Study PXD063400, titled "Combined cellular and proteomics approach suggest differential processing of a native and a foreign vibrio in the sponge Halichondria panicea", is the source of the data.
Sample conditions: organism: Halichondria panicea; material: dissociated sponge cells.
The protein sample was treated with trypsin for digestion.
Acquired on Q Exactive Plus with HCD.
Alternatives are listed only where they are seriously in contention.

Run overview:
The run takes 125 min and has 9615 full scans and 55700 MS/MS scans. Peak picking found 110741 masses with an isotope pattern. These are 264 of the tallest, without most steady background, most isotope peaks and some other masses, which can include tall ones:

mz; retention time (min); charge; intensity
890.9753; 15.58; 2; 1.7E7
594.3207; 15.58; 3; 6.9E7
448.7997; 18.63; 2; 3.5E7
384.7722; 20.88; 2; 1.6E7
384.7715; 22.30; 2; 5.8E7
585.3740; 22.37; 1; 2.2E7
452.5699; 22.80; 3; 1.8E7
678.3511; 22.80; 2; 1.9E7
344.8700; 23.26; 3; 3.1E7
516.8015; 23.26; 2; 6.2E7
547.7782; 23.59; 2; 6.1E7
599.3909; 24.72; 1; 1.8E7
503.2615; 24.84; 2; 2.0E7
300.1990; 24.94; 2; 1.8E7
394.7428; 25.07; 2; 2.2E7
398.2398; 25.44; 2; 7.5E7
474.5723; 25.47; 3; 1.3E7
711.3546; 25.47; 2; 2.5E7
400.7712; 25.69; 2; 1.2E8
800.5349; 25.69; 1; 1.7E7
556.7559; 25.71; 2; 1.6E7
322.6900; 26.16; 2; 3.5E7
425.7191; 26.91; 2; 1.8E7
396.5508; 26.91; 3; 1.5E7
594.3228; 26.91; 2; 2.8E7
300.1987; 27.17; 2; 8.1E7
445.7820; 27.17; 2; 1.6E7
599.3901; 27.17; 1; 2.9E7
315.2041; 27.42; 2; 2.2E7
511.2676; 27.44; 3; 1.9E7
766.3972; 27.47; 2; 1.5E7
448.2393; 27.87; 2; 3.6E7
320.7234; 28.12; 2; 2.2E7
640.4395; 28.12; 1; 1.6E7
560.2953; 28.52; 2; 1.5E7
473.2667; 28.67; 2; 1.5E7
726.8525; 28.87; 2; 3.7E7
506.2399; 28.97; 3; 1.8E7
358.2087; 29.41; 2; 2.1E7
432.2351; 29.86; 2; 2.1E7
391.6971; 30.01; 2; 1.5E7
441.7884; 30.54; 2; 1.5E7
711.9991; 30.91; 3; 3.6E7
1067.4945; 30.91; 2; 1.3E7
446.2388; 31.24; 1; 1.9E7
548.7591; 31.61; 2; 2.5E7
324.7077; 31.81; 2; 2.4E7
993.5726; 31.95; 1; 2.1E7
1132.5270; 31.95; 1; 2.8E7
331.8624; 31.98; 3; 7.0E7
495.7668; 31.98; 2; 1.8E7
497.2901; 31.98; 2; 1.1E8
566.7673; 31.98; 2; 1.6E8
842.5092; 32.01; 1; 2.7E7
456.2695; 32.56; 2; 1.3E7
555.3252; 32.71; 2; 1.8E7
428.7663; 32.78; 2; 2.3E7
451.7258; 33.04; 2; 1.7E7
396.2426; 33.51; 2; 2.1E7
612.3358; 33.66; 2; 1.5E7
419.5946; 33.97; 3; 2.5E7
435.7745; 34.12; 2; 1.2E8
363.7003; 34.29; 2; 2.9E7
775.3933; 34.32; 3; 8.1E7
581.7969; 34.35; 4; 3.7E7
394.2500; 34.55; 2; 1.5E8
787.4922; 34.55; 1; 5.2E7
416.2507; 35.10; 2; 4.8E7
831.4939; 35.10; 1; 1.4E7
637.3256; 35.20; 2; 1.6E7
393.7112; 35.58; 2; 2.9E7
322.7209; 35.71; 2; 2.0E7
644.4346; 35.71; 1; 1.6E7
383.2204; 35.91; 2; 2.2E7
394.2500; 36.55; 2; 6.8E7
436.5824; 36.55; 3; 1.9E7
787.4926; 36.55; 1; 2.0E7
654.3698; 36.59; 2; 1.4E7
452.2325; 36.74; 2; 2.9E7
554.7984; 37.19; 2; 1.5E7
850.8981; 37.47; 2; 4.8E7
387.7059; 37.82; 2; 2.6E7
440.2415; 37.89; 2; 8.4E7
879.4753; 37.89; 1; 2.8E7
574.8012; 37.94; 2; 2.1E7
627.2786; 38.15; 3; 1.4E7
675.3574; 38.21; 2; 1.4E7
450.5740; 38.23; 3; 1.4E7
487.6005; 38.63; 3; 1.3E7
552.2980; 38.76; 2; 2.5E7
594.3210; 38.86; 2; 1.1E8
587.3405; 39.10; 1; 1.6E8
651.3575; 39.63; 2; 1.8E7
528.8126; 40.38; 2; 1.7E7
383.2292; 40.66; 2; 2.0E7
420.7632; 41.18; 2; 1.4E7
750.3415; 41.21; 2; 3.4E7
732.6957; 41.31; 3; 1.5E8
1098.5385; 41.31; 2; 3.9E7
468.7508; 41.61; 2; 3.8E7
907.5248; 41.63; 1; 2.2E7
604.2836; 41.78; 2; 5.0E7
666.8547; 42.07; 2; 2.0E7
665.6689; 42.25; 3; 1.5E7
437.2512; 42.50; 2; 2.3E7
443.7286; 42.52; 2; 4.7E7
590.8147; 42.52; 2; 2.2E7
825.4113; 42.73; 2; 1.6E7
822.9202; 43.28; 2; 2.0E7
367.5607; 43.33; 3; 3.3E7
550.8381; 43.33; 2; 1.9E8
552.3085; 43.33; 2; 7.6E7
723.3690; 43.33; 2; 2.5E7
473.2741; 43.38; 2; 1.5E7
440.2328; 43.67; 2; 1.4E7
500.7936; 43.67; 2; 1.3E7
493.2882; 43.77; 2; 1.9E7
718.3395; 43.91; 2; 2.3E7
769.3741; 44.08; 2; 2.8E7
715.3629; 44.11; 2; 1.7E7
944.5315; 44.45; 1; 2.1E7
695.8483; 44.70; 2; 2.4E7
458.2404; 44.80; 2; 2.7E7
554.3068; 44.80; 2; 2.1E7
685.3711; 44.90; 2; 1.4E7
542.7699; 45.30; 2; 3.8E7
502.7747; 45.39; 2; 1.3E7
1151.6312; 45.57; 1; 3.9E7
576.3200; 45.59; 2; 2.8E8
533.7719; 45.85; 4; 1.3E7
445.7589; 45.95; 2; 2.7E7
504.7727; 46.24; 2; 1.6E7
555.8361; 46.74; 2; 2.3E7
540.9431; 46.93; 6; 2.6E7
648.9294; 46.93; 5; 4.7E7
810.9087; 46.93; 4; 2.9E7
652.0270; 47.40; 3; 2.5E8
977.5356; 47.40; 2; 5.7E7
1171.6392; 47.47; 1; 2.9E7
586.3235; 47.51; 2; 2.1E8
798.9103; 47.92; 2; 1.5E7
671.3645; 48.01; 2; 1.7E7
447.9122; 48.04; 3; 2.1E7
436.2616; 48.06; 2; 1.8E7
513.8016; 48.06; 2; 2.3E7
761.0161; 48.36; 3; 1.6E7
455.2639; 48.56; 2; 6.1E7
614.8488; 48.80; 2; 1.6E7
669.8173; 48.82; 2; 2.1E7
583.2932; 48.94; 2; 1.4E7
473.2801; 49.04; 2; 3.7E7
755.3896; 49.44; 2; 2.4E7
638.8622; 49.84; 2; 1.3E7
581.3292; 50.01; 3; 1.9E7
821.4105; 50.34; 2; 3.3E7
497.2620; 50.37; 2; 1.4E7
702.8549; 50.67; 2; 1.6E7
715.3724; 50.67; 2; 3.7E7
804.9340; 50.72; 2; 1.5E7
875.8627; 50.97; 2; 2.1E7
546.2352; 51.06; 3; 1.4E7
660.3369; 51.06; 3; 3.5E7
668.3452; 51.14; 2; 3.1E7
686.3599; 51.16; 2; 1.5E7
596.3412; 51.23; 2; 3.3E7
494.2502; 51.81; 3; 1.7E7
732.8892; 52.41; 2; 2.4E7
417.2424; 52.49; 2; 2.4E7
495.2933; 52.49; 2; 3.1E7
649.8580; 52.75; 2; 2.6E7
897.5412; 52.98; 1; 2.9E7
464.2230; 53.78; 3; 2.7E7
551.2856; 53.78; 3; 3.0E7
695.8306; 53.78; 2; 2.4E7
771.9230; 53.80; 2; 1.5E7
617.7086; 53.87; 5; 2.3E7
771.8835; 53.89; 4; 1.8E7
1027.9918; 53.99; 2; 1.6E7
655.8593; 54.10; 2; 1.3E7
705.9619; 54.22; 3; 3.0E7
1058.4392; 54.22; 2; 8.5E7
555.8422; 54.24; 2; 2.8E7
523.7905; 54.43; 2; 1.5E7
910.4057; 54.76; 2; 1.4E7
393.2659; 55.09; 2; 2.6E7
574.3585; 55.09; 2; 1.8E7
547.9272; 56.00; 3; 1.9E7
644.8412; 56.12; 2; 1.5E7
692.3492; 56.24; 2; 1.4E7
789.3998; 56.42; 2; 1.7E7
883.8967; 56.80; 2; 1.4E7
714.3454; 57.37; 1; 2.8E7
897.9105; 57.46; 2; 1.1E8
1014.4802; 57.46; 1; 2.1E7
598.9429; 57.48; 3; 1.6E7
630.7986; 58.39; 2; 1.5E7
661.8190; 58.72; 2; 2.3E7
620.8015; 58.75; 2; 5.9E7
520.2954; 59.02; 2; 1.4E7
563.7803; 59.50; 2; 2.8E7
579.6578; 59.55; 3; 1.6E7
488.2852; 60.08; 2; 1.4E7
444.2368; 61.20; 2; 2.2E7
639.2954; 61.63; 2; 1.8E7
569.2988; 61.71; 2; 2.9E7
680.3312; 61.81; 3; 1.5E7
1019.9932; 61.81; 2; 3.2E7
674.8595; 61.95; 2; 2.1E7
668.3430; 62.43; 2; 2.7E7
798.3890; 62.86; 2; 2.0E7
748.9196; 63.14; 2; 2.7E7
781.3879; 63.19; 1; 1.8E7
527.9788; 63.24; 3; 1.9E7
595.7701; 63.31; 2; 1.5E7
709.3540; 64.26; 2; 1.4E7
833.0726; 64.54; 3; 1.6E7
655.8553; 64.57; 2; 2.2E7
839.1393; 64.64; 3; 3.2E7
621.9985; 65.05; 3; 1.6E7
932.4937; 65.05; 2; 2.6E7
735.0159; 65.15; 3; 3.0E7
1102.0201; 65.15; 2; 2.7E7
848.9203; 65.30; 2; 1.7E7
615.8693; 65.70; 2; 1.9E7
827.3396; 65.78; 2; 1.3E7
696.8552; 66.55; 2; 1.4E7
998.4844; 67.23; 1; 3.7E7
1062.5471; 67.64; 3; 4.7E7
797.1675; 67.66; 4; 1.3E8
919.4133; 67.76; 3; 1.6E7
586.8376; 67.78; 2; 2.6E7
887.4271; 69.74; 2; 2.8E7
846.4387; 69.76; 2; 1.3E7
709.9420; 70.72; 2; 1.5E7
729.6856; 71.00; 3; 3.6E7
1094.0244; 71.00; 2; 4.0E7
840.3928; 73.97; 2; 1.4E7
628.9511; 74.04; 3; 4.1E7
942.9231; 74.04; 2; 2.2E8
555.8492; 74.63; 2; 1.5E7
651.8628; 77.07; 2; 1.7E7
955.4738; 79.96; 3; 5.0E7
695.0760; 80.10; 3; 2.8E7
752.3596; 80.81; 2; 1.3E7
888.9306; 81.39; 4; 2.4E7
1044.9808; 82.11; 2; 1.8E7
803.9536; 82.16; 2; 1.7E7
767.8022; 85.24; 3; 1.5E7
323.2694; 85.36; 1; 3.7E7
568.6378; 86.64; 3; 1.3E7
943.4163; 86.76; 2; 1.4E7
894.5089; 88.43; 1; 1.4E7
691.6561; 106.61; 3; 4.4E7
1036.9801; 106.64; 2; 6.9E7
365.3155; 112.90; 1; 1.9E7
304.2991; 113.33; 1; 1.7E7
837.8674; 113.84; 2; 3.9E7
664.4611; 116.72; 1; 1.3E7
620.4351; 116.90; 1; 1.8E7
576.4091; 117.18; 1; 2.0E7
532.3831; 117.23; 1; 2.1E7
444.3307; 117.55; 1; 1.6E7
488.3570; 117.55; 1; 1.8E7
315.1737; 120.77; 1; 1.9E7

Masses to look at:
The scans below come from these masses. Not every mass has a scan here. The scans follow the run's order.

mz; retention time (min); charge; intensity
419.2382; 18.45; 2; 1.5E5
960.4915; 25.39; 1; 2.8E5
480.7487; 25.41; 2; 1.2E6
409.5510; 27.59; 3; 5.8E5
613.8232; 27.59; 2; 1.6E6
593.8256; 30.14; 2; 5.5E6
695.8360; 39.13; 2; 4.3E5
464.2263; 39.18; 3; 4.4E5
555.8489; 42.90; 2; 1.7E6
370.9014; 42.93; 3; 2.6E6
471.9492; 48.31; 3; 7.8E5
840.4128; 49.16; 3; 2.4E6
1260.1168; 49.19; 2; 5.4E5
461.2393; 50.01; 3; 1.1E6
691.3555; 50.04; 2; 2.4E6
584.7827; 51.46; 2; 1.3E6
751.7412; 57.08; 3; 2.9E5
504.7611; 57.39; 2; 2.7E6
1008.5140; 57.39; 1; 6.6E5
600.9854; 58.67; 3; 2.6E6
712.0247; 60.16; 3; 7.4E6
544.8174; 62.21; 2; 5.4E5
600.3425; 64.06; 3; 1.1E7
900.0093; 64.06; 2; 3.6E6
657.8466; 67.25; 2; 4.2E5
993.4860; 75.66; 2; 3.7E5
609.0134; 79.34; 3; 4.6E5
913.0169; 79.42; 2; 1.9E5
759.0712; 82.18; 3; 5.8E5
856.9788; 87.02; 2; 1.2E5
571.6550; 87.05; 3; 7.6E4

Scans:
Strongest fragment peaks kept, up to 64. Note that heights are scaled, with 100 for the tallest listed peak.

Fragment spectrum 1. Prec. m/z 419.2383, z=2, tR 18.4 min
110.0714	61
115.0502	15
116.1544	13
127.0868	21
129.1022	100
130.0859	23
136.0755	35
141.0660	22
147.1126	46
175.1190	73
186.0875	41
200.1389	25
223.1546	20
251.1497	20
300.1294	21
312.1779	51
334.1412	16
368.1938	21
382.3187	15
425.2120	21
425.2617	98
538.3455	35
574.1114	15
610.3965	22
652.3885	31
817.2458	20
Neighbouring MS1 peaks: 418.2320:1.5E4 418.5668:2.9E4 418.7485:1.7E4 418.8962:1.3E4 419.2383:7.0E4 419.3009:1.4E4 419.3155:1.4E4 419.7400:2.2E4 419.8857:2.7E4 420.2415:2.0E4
Assigned peaks:
110.0714  Imm-H
175.1190  y1
186.0875  b2
223.1546  internal LH-CO
251.1497  internal LH
300.1294  b3
312.1779  y2
425.2617  y3
538.3455  y4
652.3885  y5
Top hit: NANLLHR
Probability: 0.98

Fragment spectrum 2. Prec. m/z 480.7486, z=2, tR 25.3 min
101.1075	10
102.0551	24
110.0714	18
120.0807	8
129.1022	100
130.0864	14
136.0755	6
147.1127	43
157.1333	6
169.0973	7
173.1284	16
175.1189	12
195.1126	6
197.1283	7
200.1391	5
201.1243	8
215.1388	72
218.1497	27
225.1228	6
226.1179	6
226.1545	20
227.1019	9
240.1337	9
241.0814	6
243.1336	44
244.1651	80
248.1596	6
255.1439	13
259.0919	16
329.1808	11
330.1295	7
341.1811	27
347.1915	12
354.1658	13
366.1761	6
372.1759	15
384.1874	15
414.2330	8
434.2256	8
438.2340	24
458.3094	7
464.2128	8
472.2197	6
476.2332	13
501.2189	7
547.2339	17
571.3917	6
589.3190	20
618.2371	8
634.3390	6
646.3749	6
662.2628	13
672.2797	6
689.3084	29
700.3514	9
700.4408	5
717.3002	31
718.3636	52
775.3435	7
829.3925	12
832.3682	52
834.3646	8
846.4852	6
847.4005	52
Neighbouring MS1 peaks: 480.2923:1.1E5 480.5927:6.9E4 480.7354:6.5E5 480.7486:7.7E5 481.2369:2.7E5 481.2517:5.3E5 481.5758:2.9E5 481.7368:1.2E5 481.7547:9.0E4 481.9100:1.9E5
Assigned peaks:
101.1075  Imm-K
102.0551  Imm-E
129.1022  y1-H2O
130.0864  y1-NH3
147.1127  y1
200.1391  y2-H2O
201.1243  y2-NH3
215.1388  a2
218.1497  y2
225.1228  b2-H2O
243.1336  b2
329.1808  y3-H2O
330.1295  internal EEA
347.1915  y3
354.1658  b3-H2O
372.1759  b3
476.2332  y4
501.2189  internal EELE
589.3190  y5
700.3514  y6-H2O
718.3636  y6
829.3925  y7-H2O
847.4005  y7
Top hit: IEELEEAK
Probability: 0.99

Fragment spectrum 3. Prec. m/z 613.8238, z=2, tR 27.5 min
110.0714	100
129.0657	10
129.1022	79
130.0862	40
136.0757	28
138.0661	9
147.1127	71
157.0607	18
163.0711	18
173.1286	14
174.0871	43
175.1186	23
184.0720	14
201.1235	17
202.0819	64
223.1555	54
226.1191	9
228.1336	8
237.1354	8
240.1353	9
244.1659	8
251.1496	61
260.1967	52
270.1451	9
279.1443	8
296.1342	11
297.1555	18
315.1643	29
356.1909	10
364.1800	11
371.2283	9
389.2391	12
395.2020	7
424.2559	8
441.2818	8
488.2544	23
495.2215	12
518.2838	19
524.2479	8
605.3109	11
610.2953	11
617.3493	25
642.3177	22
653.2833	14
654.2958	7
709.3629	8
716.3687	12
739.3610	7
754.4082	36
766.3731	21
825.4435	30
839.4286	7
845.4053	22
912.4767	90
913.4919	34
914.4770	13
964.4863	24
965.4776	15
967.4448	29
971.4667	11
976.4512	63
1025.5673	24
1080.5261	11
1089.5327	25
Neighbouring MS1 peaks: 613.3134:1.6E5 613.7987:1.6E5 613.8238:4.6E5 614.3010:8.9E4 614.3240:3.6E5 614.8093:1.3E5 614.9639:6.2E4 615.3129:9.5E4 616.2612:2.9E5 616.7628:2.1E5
Assigned peaks:
110.0714  Imm-H
129.1022  y1-H2O
130.0862  y1-NH3
147.1127  y1
228.1336  b2
260.1967  y2
296.1342  internal HGT
371.2283  y3-H2O
389.2391  y3
395.2020  internal HGTV
518.2838  y4
605.3109  y5
709.3629  b7
967.4448  b9
1080.5261  b10
Top hit: NIHGTVSEQ[+0.9840]LK
Probability: 0.99

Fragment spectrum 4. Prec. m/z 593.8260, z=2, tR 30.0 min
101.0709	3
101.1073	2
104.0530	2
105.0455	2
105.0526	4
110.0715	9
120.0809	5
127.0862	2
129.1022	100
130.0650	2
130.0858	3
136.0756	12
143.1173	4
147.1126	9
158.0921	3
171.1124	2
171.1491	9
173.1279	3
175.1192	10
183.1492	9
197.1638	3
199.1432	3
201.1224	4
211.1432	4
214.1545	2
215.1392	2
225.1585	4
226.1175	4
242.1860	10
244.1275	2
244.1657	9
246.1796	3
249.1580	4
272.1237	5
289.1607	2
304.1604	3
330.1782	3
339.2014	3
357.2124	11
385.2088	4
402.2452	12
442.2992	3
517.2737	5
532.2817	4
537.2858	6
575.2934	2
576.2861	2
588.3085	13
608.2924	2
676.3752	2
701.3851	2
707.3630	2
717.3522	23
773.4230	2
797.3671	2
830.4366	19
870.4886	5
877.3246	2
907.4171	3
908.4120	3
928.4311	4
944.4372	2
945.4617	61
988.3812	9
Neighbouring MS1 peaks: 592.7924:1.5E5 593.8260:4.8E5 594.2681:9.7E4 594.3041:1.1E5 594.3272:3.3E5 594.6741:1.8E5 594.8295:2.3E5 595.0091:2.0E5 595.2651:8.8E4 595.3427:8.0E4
Assigned peaks:
101.0709  Imm-Q
101.1073  Imm-K
158.0921  y1-NH3
175.1192  y1
225.1585  b2-NH3
242.1860  b2
339.2014  b3-H2O
357.2124  b3
537.2858  y9 2+
588.3085  y5
830.4366  y7
928.4311  y8-NH3
945.4617  y8
Top hit: IKN[+0.9840]ELQDLGR
Probability: 0.70

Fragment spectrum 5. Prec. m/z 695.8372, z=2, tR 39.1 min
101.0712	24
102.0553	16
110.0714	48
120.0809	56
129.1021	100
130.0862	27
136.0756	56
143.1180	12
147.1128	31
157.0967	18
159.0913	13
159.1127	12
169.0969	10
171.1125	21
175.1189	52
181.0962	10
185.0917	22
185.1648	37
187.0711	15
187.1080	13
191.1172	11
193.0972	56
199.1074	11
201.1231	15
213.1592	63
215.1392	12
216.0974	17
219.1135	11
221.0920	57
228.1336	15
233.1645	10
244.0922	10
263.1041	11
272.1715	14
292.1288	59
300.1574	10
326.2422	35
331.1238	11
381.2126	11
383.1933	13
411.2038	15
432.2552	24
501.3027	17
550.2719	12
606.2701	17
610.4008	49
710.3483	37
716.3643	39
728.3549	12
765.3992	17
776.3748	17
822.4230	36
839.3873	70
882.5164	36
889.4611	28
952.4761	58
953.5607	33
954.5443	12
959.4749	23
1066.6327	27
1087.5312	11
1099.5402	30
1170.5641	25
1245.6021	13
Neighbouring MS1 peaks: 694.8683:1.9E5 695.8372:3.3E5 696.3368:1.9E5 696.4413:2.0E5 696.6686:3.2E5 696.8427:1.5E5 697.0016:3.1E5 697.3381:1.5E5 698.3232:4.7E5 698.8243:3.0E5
Assigned peaks:
102.0553  Imm-E
120.0809  Imm-F
136.0756  Imm-Y
175.1189  y1
193.0972  a2
221.0920  b2
292.1288  b3
550.2719  y8 2+
710.3483  y5
839.3873  y6
952.4761  y7
1099.5402  y8
Top hit: GYAFIEYKDER
Probability: 0.95

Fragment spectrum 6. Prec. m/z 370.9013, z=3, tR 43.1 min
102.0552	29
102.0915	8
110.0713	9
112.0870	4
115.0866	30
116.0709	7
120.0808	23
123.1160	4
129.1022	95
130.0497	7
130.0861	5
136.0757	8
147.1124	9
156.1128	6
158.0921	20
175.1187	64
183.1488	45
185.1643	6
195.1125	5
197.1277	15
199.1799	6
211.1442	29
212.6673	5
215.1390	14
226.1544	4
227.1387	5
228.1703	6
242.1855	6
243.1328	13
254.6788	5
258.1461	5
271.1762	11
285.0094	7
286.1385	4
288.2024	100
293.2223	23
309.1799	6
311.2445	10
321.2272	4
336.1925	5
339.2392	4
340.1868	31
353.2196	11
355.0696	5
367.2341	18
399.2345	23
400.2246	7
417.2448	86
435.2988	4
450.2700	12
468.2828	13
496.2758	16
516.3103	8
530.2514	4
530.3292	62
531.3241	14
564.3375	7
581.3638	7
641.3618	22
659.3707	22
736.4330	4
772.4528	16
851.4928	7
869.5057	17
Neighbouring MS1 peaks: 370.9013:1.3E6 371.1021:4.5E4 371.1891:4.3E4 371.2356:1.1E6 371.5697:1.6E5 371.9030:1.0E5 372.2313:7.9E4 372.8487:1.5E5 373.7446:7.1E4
Assigned peaks:
102.0552  Imm-E
129.1022  y1-H2O
130.0861  y1-NH3
147.1124  y1
242.1855  b2
311.2445  a3
321.2272  b3-H2O
339.2392  b3
435.2988  b4-NH3
530.3292  y5
564.3375  b5-NH3
581.3638  b5
641.3618  y6-H2O
659.3707  y6
772.4528  y7
851.4928  y8-H2O
869.5057  y8
Top hit: KIPIENVLGK
Probability: 0.99

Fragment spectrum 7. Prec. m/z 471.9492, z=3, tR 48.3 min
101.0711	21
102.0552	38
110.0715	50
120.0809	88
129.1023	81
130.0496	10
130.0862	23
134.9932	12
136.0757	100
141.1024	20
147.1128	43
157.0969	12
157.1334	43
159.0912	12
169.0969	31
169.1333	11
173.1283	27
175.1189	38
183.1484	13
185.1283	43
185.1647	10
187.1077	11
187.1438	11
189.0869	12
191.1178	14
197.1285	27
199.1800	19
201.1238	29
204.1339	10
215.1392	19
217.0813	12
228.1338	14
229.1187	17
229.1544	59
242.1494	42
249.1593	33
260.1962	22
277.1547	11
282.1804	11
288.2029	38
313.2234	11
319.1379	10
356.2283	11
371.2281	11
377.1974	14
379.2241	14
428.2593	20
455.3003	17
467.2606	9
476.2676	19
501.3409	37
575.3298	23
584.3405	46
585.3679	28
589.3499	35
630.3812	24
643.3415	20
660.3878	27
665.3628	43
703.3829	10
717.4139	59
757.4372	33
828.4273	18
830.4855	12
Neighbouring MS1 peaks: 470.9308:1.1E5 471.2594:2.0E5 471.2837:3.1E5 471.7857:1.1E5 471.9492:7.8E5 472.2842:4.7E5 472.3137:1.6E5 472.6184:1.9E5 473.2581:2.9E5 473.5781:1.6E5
Assigned peaks:
101.0711  a1
129.1023  y1-H2O
130.0862  y1-NH3
147.1128  y1
201.1238  y2-NH3
242.1494  b2
313.2234  a3
584.3405  b5
717.4139  y7
Top hit: QLVN[+0.9840]KLALDSIAK
Probability: 0.40
Alternative assignments: INKLELENSILK (0.10); Q[+0.9840]LVNKLALDSIAK (0.10)

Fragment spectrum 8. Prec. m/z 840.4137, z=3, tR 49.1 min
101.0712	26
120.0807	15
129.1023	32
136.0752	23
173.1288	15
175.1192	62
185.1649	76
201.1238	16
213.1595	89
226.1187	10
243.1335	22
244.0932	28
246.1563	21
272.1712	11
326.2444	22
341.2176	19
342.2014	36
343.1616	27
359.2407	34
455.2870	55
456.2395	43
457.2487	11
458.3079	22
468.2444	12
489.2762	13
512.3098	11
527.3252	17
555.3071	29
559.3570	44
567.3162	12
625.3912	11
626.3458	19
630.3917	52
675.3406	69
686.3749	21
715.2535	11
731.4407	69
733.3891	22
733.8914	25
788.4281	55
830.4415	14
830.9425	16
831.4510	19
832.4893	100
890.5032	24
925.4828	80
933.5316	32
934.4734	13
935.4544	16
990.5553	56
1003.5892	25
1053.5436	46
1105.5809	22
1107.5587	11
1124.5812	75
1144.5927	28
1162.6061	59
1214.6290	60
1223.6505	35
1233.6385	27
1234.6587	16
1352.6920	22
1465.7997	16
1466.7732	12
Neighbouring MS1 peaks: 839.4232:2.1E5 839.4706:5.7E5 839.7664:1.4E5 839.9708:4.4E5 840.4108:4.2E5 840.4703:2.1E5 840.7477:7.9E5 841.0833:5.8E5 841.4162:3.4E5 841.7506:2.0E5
Assigned peaks:
101.0712  Imm-Q
173.1288  internal TV-CO
175.1192  y1
185.1649  a2
201.1238  internal TV
213.1595  b2
244.0932  internal QD
246.1563  y2
341.2176  b3
343.1616  internal VQD
359.2407  y3
456.2395  b4
458.3079  y4
555.3071  b5
559.3570  y5
626.3458  b6
630.3917  y6
731.4407  y7
832.4893  y8
933.5316  y9
990.5553  y10
1105.5809  y11
1144.5927  y12-H2O
1162.6061  y12
1233.6385  y13
Top hit: LVQDVADNTNESAGDGTTTATVLAR
Probability: 0.99

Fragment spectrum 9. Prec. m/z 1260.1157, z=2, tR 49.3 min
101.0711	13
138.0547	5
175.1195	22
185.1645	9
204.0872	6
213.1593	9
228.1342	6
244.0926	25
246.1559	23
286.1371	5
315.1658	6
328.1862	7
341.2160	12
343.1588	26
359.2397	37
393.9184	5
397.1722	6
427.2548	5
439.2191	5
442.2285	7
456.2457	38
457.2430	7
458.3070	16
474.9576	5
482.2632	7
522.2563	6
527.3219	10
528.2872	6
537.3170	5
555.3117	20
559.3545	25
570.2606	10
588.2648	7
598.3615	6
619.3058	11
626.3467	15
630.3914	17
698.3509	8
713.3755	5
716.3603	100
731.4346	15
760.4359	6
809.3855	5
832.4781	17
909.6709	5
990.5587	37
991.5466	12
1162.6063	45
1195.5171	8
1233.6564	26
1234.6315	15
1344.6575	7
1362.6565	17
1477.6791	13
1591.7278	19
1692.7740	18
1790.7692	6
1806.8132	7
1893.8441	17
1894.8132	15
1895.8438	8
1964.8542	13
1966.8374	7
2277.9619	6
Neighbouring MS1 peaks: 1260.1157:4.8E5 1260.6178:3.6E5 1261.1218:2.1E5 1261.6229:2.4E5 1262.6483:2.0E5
Same neutral mass as scan 8, at another charge and at about the same time. Recurring here: that scan's y4, y5, y6, y7, y8, y10, y12 and y13.
Assigned peaks:
101.0711  Imm-Q
175.1195  y1
185.1645  a2
213.1593  b2
228.1342  internal VQ
244.0926  internal QD
246.1559  y2
286.1371  internal DVA
341.2160  b3
343.1588  internal VQD
359.2397  y3
439.2191  b4-NH3
442.2285  internal VQDV
456.2457  b4
458.3070  y4
555.3117  b5
559.3545  y5
626.3467  b6
630.3914  y6
716.3603  y15-H2O 2+
731.4346  y7
832.4781  y8
990.5587  y10
1162.6063  y12
1233.6564  y13
1893.8441  y19
Top hit: LVQDVADNTNESAGDGTTTATVLAR
Probability: 0.99

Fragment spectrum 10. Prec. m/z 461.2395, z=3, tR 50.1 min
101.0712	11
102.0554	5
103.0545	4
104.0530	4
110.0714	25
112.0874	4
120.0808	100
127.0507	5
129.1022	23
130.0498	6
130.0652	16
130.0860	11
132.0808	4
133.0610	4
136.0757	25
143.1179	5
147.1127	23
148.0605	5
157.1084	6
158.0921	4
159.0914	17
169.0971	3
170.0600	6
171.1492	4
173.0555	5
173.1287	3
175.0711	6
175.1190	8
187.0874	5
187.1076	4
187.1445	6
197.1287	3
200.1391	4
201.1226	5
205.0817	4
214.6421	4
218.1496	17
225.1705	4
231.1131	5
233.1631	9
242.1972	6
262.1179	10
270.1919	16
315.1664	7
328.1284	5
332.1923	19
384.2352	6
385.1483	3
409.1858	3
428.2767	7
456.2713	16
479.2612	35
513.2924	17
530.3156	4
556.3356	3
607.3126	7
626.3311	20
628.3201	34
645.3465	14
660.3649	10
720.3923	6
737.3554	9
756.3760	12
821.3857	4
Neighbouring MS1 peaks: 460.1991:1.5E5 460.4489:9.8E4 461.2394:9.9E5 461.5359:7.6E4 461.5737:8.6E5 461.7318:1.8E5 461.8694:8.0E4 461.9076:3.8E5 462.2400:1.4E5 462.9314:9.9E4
Assigned peaks:
102.0554  Imm-E
112.0874  Imm-R-NH3
120.0808  Imm-F
129.1022  y1-H2O
130.0860  y1-NH3
147.1127  y1
159.0914  Imm-W
200.1391  y2-H2O
201.1226  y2-NH3
218.1496  y2
242.1972  a2
262.1179  internal NF
270.1919  b2
315.1664  y3-NH3
332.1923  y3
409.1858  internal NFF
428.2767  a3
456.2713  b3
479.2612  y4
513.2924  b4
626.3311  y5
756.3760  b6
Top hit: RLWGENFFNAK
Probability: 0.99

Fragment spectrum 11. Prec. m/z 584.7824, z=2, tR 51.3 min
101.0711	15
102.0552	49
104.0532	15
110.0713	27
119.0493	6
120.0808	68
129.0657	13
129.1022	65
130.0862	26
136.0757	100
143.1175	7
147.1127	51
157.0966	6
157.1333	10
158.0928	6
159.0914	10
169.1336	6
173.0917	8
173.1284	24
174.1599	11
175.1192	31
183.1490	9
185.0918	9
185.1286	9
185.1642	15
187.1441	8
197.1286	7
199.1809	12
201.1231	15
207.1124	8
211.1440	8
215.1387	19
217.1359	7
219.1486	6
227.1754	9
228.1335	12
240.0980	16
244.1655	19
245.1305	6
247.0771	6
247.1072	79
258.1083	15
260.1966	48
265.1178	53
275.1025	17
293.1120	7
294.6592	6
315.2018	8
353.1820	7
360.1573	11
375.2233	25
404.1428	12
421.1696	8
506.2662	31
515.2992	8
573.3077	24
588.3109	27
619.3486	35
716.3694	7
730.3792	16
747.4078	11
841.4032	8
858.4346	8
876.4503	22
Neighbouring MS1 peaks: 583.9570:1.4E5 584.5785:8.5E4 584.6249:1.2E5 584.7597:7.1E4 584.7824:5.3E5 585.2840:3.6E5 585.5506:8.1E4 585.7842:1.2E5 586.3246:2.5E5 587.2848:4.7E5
Assigned peaks:
101.0711  Imm-Q
102.0552  a1
104.0532  Imm-M
129.1022  y1-H2O
130.0862  y1-NH3
136.0757  Imm-Y
147.1127  y1
217.1359  internal LM-CO
240.0980  internal QE-H2O
245.1305  internal LM
258.1083  internal QE
260.1966  y2
265.1178  a2
275.1025  b2-H2O
293.1120  b2
360.1573  internal LMN[+0.9840]
375.2233  y3
404.1428  b3-NH3
421.1696  b3
506.2662  y4
619.3486  y5
730.3792  y6-H2O
858.4346  y7-H2O
876.4503  y7
Top hit: EYQELMN[+0.9840]IK
Probability: 0.99

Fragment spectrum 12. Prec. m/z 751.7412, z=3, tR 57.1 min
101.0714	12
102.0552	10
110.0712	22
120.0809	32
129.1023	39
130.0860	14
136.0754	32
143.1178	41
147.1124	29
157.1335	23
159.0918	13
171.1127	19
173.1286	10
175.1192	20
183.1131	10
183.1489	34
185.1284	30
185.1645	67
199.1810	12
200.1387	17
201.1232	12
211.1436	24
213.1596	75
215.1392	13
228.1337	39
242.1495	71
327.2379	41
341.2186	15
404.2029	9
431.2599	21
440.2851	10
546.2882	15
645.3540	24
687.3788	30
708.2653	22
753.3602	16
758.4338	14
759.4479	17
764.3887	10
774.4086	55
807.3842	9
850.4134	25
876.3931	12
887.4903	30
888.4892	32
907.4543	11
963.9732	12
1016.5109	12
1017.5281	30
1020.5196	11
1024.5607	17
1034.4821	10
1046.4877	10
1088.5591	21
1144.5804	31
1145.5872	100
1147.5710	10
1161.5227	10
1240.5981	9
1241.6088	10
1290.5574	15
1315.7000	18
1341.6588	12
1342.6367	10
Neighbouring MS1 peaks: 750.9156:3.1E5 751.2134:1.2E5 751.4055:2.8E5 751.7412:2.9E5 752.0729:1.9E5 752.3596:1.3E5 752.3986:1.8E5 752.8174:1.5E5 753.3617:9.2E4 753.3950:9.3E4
Assigned peaks:
101.0714  Imm-Q
129.1023  y1-H2O
130.0860  y1-NH3
136.0754  Imm-Y
147.1124  y1
185.1645  a2
213.1596  b2
907.4543  y17 2+
963.9732  y18 2+
1020.5196  y19 2+
1341.6588  y11
Top hit: VIILGDSGVGKTSLM[+15.9949]NQYVNK isolated at M+1
Probability: 0.50

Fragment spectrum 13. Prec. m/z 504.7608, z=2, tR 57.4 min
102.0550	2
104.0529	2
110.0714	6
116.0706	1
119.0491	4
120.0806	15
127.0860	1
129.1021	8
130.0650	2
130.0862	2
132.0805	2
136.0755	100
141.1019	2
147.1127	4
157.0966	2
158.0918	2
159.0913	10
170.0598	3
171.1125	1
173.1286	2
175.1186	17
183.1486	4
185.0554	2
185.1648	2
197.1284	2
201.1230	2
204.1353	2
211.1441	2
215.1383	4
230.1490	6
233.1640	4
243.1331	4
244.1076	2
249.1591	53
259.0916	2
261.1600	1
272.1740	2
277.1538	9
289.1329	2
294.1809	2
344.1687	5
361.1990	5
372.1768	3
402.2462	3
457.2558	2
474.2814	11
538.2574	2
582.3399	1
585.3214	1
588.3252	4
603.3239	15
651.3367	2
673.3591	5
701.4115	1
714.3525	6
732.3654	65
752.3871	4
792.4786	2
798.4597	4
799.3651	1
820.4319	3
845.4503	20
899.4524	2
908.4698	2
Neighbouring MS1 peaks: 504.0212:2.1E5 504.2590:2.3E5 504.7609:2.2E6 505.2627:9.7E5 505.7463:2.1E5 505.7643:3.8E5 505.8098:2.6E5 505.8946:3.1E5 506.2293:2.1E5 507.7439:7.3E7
Assigned peaks:
102.0550  Imm-E
136.0755  Imm-Y
158.0918  y1-NH3
159.0913  Imm-W
175.1186  y1
215.1383  internal IQ[+0.9840]-CO
243.1331  internal IQ[+0.9840]
249.1591  a2
259.0916  internal Q[+0.9840]E
277.1538  b2
344.1687  y2-NH3
361.1990  y2
372.1768  internal IQ[+0.9840]E
457.2558  y3-NH3
474.2814  y3
603.3239  y4
714.3525  y5-H2O
732.3654  y5
845.4503  y6
Top hit: YIQ[+0.9840]ELWR
Probability: 0.99

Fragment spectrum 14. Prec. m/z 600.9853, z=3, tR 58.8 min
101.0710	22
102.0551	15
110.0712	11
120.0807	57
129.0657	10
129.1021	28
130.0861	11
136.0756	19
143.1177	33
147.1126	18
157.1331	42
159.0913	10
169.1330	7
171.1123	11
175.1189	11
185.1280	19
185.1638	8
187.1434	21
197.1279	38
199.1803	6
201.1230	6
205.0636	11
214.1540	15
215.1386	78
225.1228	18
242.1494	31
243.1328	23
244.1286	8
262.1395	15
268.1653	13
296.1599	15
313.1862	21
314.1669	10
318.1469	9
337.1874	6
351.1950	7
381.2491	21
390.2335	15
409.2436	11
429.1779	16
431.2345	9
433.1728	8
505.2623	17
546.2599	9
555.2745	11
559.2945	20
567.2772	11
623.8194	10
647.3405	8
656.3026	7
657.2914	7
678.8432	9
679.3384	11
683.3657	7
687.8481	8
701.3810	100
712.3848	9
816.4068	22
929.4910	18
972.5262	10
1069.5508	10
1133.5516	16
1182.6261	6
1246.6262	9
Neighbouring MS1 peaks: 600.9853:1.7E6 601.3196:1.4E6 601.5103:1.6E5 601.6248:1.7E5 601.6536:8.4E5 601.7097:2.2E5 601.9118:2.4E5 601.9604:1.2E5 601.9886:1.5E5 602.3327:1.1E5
Assigned peaks: no ion series assigned
Top hit: unassigned

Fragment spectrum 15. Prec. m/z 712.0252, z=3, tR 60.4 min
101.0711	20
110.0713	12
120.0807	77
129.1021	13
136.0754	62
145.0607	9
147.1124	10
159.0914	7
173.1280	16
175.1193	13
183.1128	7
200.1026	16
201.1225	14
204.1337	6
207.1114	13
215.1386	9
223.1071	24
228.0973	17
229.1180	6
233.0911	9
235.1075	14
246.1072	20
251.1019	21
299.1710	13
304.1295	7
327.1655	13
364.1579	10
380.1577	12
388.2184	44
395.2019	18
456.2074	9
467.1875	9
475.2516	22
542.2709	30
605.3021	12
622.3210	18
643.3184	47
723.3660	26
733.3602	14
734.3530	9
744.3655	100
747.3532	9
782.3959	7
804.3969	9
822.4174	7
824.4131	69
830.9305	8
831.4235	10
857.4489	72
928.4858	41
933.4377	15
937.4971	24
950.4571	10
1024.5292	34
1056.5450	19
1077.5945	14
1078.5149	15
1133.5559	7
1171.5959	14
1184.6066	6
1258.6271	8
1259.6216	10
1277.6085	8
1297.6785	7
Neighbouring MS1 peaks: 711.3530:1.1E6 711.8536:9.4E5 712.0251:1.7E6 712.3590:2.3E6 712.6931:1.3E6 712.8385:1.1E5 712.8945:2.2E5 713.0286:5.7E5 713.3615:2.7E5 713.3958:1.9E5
Assigned peaks:
101.0711  Imm-Q
129.1021  y1-H2O
147.1124  y1
173.1280  a2
183.1128  b2-H2O
201.1225  b2
744.3655  y6-H2O
1277.6085  y13
Top hit: ISERLEEAGGATSAQIEMNK
Probability: 0.55

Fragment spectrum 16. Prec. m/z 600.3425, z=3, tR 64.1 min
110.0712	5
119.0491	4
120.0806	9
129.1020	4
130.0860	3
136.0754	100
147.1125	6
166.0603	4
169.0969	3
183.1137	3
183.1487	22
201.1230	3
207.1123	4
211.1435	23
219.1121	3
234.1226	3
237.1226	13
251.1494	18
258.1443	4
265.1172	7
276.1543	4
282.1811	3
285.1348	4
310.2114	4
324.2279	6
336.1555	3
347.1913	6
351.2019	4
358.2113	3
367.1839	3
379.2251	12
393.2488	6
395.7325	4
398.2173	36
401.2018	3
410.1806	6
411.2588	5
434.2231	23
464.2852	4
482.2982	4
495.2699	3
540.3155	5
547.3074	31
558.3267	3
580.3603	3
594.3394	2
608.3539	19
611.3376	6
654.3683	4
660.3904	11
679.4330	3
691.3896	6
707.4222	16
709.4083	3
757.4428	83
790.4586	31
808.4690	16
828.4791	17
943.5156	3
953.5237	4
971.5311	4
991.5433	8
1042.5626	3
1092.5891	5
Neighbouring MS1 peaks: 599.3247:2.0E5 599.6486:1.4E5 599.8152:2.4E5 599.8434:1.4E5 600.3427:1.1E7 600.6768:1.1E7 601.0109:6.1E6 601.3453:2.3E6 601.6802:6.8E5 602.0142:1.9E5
Assigned peaks:
110.0712  Imm-H
120.0806  Imm-F
129.1020  y1-H2O
130.0860  y1-NH3
136.0754  Imm-Y
147.1125  y1
169.0969  internal AP
183.1137  internal VT-H2O
183.1487  internal PL-CO
201.1230  internal VT
211.1435  internal PL
237.1226  internal TY-CO
251.1494  b2
258.1443  y2-H2O
265.1172  internal TY
276.1543  y2
282.1811  internal API
285.1348  internal HF
310.2114  internal PLV
324.2279  internal PII
336.1555  internal TYA
347.1913  y3
358.2113  internal FPL
379.2251  y7 2+
395.7325  b7-H2O 2+
398.2173  b3
401.2018  internal ISAE
411.2588  internal PLVT
434.2231  y4
482.2982  internal PIISA
495.2699  b4
547.3074  y5
580.3603  a5
594.3394  p-H2O 3+
608.3539  b5
611.3376  internal PIISAE
660.3904  y6
707.4222  b6
757.4428  y7
790.4586  b7-H2O
808.4690  b7
828.4791  y8
953.5237  b8-H2O
971.5311  b8
991.5433  y9
1042.5626  b9
1092.5891  y10
Top hit: IHFPLVTYAPIISAEK
Probability: 0.99

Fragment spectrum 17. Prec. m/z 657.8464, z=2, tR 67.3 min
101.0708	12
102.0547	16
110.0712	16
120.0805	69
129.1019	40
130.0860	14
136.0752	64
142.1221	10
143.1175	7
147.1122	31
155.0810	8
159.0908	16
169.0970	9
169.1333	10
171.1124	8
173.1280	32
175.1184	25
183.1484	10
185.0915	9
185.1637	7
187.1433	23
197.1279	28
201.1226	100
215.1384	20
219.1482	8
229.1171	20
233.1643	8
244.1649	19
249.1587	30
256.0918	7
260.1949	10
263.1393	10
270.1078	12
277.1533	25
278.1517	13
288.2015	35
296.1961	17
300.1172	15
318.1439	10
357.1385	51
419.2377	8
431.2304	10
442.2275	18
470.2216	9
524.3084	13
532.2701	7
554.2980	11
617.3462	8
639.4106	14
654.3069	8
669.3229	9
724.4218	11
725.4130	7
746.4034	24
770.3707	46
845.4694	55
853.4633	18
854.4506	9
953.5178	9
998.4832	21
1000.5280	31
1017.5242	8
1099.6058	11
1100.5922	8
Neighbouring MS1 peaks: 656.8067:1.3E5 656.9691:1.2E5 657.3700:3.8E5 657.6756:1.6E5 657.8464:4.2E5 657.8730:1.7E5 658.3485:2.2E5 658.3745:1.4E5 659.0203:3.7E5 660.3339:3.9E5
Assigned peaks:
102.0547  Imm-E
175.1184  y1
185.0915  b2
288.2015  y2
300.1172  b3
357.1385  b4
532.2701  y4
746.4034  y6
Top hit: [+26.0157]-TGDGVITIEDLR
Probability: 0.25
Alternative assignments: [+26.0157]-TGDGIVTIEDLR (0.15)
These differ by one swap of neighbours.

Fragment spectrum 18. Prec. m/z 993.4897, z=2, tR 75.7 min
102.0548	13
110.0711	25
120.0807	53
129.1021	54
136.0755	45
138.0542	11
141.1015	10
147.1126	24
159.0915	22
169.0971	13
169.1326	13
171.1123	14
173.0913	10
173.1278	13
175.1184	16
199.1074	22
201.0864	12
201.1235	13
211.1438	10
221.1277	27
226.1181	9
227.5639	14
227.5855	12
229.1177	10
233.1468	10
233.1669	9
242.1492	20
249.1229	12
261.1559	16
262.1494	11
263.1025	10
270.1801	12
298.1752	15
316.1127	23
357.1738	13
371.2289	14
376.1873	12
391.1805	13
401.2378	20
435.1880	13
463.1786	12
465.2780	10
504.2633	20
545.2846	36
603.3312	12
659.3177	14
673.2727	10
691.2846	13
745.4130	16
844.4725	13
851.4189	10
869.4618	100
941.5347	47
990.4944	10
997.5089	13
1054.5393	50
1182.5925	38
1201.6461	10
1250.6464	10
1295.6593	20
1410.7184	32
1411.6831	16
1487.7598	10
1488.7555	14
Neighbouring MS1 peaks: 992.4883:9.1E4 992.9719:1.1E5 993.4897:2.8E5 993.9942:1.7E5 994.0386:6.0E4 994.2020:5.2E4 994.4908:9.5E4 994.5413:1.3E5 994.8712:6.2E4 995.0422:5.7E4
Assigned peaks:
102.0548  Imm-E
120.0807  Imm-F
159.0915  Imm-W
173.0913  a2
175.1184  y1
201.0864  b2
262.1494  y2
316.1127  b3
357.1738  internal DIQ
376.1873  internal DFL
435.1880  a4
463.1786  b4
545.2846  y4
659.3177  y5
673.2727  b6-H2O
691.2846  b6
869.4618  y7
997.5089  y8
1054.5393  y9
1182.5925  y10
1410.7184  y12
Top hit: AEDFLDIQGQPINPWSR
Probability: 0.99

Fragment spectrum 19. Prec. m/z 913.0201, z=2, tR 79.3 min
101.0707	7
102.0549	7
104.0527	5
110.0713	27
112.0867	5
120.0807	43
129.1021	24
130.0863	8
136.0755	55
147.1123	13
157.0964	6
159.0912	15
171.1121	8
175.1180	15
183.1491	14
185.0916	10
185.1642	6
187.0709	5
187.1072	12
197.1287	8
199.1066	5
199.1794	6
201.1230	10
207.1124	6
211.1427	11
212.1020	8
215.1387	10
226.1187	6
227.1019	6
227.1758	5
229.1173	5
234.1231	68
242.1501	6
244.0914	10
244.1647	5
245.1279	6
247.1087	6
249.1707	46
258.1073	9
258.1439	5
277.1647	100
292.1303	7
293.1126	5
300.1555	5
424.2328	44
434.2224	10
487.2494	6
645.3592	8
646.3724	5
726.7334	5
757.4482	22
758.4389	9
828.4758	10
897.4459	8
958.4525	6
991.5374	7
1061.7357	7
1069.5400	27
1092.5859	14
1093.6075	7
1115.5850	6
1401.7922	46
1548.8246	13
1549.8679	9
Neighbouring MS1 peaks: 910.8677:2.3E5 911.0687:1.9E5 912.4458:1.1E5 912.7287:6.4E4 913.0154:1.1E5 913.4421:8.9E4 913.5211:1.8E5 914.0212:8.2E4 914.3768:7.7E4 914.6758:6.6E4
Against scan 16, the neutral mass is about 26.02 Da heavier. Shared peaks include scan 16's y1, y4, y7, y8, y9 and y10. Moved by the same mass: scan 16's b2 to 277.1647, b3 to 424.2328.
Assigned peaks:
102.0549  Imm-E
110.0713  Imm-H
120.0807  Imm-F
129.1021  y1-H2O
130.0863  y1-NH3
136.0755  Imm-Y
147.1123  y1
183.1491  internal PL-CO
199.1794  internal II-CO
201.1230  internal VT
211.1427  internal PL
227.1758  internal II
245.1279  internal FP
249.1707  a2
258.1439  y2-H2O
277.1647  b2
424.2328  b3
434.2224  y4
645.3592  internal PLVTYA
757.4482  y7
828.4758  y8
991.5374  y9
1092.5859  y10
1401.7922  y13
1549.8679  b14
Top hit: [+26.0157]-IHFPLVTYAPIISAEK
Probability: 0.85

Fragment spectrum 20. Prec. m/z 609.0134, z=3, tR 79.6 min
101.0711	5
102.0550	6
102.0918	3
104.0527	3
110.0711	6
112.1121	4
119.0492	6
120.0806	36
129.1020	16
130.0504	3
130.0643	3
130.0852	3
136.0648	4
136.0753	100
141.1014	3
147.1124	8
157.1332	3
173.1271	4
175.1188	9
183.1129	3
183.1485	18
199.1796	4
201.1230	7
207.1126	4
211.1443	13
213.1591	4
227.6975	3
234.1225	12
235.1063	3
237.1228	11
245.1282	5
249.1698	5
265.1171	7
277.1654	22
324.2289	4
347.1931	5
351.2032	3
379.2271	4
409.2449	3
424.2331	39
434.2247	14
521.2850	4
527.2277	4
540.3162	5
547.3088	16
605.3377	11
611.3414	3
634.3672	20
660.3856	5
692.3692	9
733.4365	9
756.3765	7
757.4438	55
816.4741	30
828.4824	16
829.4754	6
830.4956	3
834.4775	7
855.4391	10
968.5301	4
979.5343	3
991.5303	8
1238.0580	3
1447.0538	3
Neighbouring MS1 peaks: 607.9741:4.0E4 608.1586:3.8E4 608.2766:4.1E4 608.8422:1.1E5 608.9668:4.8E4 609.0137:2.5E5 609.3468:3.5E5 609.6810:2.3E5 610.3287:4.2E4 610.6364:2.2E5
Same neutral mass as scan 19, in a different charge state and at about the same time. Recurring here: that scan's b2, b3, y1, y4, y7, y8 and y9.
Assigned peaks:
102.0550  Imm-E
110.0711  Imm-H
112.1121  a1
120.0806  Imm-F
129.1020  y1-H2O
130.0852  y1-NH3
136.0753  Imm-Y
147.1124  y1
173.1271  internal VT-CO
183.1129  internal VT-H2O
183.1485  internal PL-CO
201.1230  internal VT
207.1126  internal YA-CO
211.1443  internal PL
213.1591  internal LV
235.1063  internal YA
237.1228  internal TY-CO
245.1282  internal FP
249.1698  a2
265.1171  internal TY
277.1654  b2
324.2289  internal PII
347.1931  y3
379.2271  y7 2+
424.2331  b3
434.2247  y4
521.2850  b4
547.3088  y5
611.3414  internal PIISAE
634.3672  b5
660.3856  y6
733.4365  b6
757.4438  y7
816.4741  b7-H2O
828.4824  y8
834.4775  b7
979.5343  b8-H2O
991.5303  y9
Top hit: [+26.0157]-IHFPLVTYAPIISAEK
Probability: 0.90

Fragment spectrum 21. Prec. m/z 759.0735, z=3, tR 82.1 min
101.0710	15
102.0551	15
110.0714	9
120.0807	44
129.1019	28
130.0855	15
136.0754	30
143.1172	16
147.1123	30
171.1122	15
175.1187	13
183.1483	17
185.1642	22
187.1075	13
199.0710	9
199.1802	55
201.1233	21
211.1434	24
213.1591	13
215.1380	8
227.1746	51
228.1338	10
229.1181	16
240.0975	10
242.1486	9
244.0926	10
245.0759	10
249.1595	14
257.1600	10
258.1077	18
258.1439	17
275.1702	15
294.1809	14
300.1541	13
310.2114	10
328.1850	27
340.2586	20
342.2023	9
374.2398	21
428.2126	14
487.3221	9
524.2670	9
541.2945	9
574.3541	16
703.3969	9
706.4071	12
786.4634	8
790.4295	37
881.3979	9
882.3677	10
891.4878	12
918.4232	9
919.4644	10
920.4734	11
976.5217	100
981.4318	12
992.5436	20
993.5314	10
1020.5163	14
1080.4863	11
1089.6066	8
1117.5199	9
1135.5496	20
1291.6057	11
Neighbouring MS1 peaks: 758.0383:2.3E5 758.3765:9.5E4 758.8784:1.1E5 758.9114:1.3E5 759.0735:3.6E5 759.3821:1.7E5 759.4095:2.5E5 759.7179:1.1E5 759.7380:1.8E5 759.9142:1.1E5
Assigned peaks:
101.0710  Imm-Q
102.0551  Imm-E
199.1802  a2
227.1746  b2
228.1338  y2-H2O
229.1181  y2-NH3
300.1541  internal ALD
328.1850  y3-NH3
340.2586  b3
342.2023  internal LLD
574.3541  y5
703.3969  y6
790.4295  y7
919.4644  y8
920.4734  y8 iso1
1020.5163  y9
1135.5496  y10
Top hit: ILLLDEATSALDTESEKTVQV
Probability: 0.90

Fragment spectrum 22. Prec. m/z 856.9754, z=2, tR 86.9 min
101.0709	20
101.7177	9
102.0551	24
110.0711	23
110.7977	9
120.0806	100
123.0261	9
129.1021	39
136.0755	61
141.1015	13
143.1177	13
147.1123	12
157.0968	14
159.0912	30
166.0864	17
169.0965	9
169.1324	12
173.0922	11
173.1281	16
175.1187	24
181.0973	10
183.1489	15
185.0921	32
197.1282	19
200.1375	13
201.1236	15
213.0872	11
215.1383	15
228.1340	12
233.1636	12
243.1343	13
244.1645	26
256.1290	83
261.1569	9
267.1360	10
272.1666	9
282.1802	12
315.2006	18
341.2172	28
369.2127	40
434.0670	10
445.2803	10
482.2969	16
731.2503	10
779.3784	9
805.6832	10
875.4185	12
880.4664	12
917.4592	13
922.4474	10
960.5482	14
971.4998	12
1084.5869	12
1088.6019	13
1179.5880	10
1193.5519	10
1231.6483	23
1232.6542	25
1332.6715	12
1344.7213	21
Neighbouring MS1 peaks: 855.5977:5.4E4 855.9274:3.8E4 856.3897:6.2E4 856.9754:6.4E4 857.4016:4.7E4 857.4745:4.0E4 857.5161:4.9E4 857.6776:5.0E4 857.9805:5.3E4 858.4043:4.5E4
Assigned peaks:
102.0551  Imm-E
120.0806  Imm-F
129.1021  y1-H2O
147.1123  y1
157.0968  a2
185.0921  b2
228.1340  a3
244.1645  y2
256.1290  b3
282.1802  internal PAI
315.2006  y3
341.2172  a4
369.2127  b4
445.2803  internal AIIF
482.2969  b5
971.4998  y9
1084.5869  y10
1231.6483  y11
1232.6542  y11 iso1
1344.7213  y12
Top hit: SPAIIFIDEIDAIAPK
Probability: 0.99

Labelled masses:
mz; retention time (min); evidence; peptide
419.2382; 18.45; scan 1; NANLLHR
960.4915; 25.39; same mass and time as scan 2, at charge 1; IEELEEAK
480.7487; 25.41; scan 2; IEELEEAK
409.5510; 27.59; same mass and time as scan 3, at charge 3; NIHGTVSEQ[+0.9840]LK
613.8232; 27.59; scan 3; NIHGTVSEQ[+0.9840]LK
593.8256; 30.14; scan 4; IKN[+0.9840]ELQDLGR (uncertain)
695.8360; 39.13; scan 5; GYAFIEYKDER
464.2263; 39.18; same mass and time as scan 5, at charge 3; GYAFIEYKDER
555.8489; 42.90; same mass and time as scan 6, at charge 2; KIPIENVLGK
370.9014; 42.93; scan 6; KIPIENVLGK
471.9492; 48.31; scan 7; QLVN[+0.9840]KLALDSIAK (only a guess)
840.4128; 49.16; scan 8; LVQDVADNTNESAGDGTTTATVLAR
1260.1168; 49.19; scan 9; LVQDVADNTNESAGDGTTTATVLAR
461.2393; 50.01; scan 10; RLWGENFFNAK
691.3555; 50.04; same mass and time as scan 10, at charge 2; RLWGENFFNAK
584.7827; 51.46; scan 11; EYQELMN[+0.9840]IK
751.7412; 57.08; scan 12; VIILGDSGVGKTSLM[+15.9949]NQYVNK isolated at M+1 (uncertain)
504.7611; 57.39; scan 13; YIQ[+0.9840]ELWR
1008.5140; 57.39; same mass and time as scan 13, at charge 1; YIQ[+0.9840]ELWR
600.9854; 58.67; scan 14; unassigned
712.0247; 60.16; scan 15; ISERLEEAGGATSAQIEMNK (uncertain)
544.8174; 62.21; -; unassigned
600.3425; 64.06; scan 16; IHFPLVTYAPIISAEK
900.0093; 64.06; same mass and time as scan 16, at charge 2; IHFPLVTYAPIISAEK
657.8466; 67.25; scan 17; [+26.0157]-TGDGVITIEDLR (only a guess)
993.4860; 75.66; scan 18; AEDFLDIQGQPINPWSR
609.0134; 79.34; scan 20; [+26.0157]-IHFPLVTYAPIISAEK
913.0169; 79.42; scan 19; [+26.0157]-IHFPLVTYAPIISAEK
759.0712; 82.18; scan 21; ILLLDEATSALDTESEKTVQV
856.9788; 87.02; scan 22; SPAIIFIDEIDAIAPK
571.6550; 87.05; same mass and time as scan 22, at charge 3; SPAIIFIDEIDAIAPK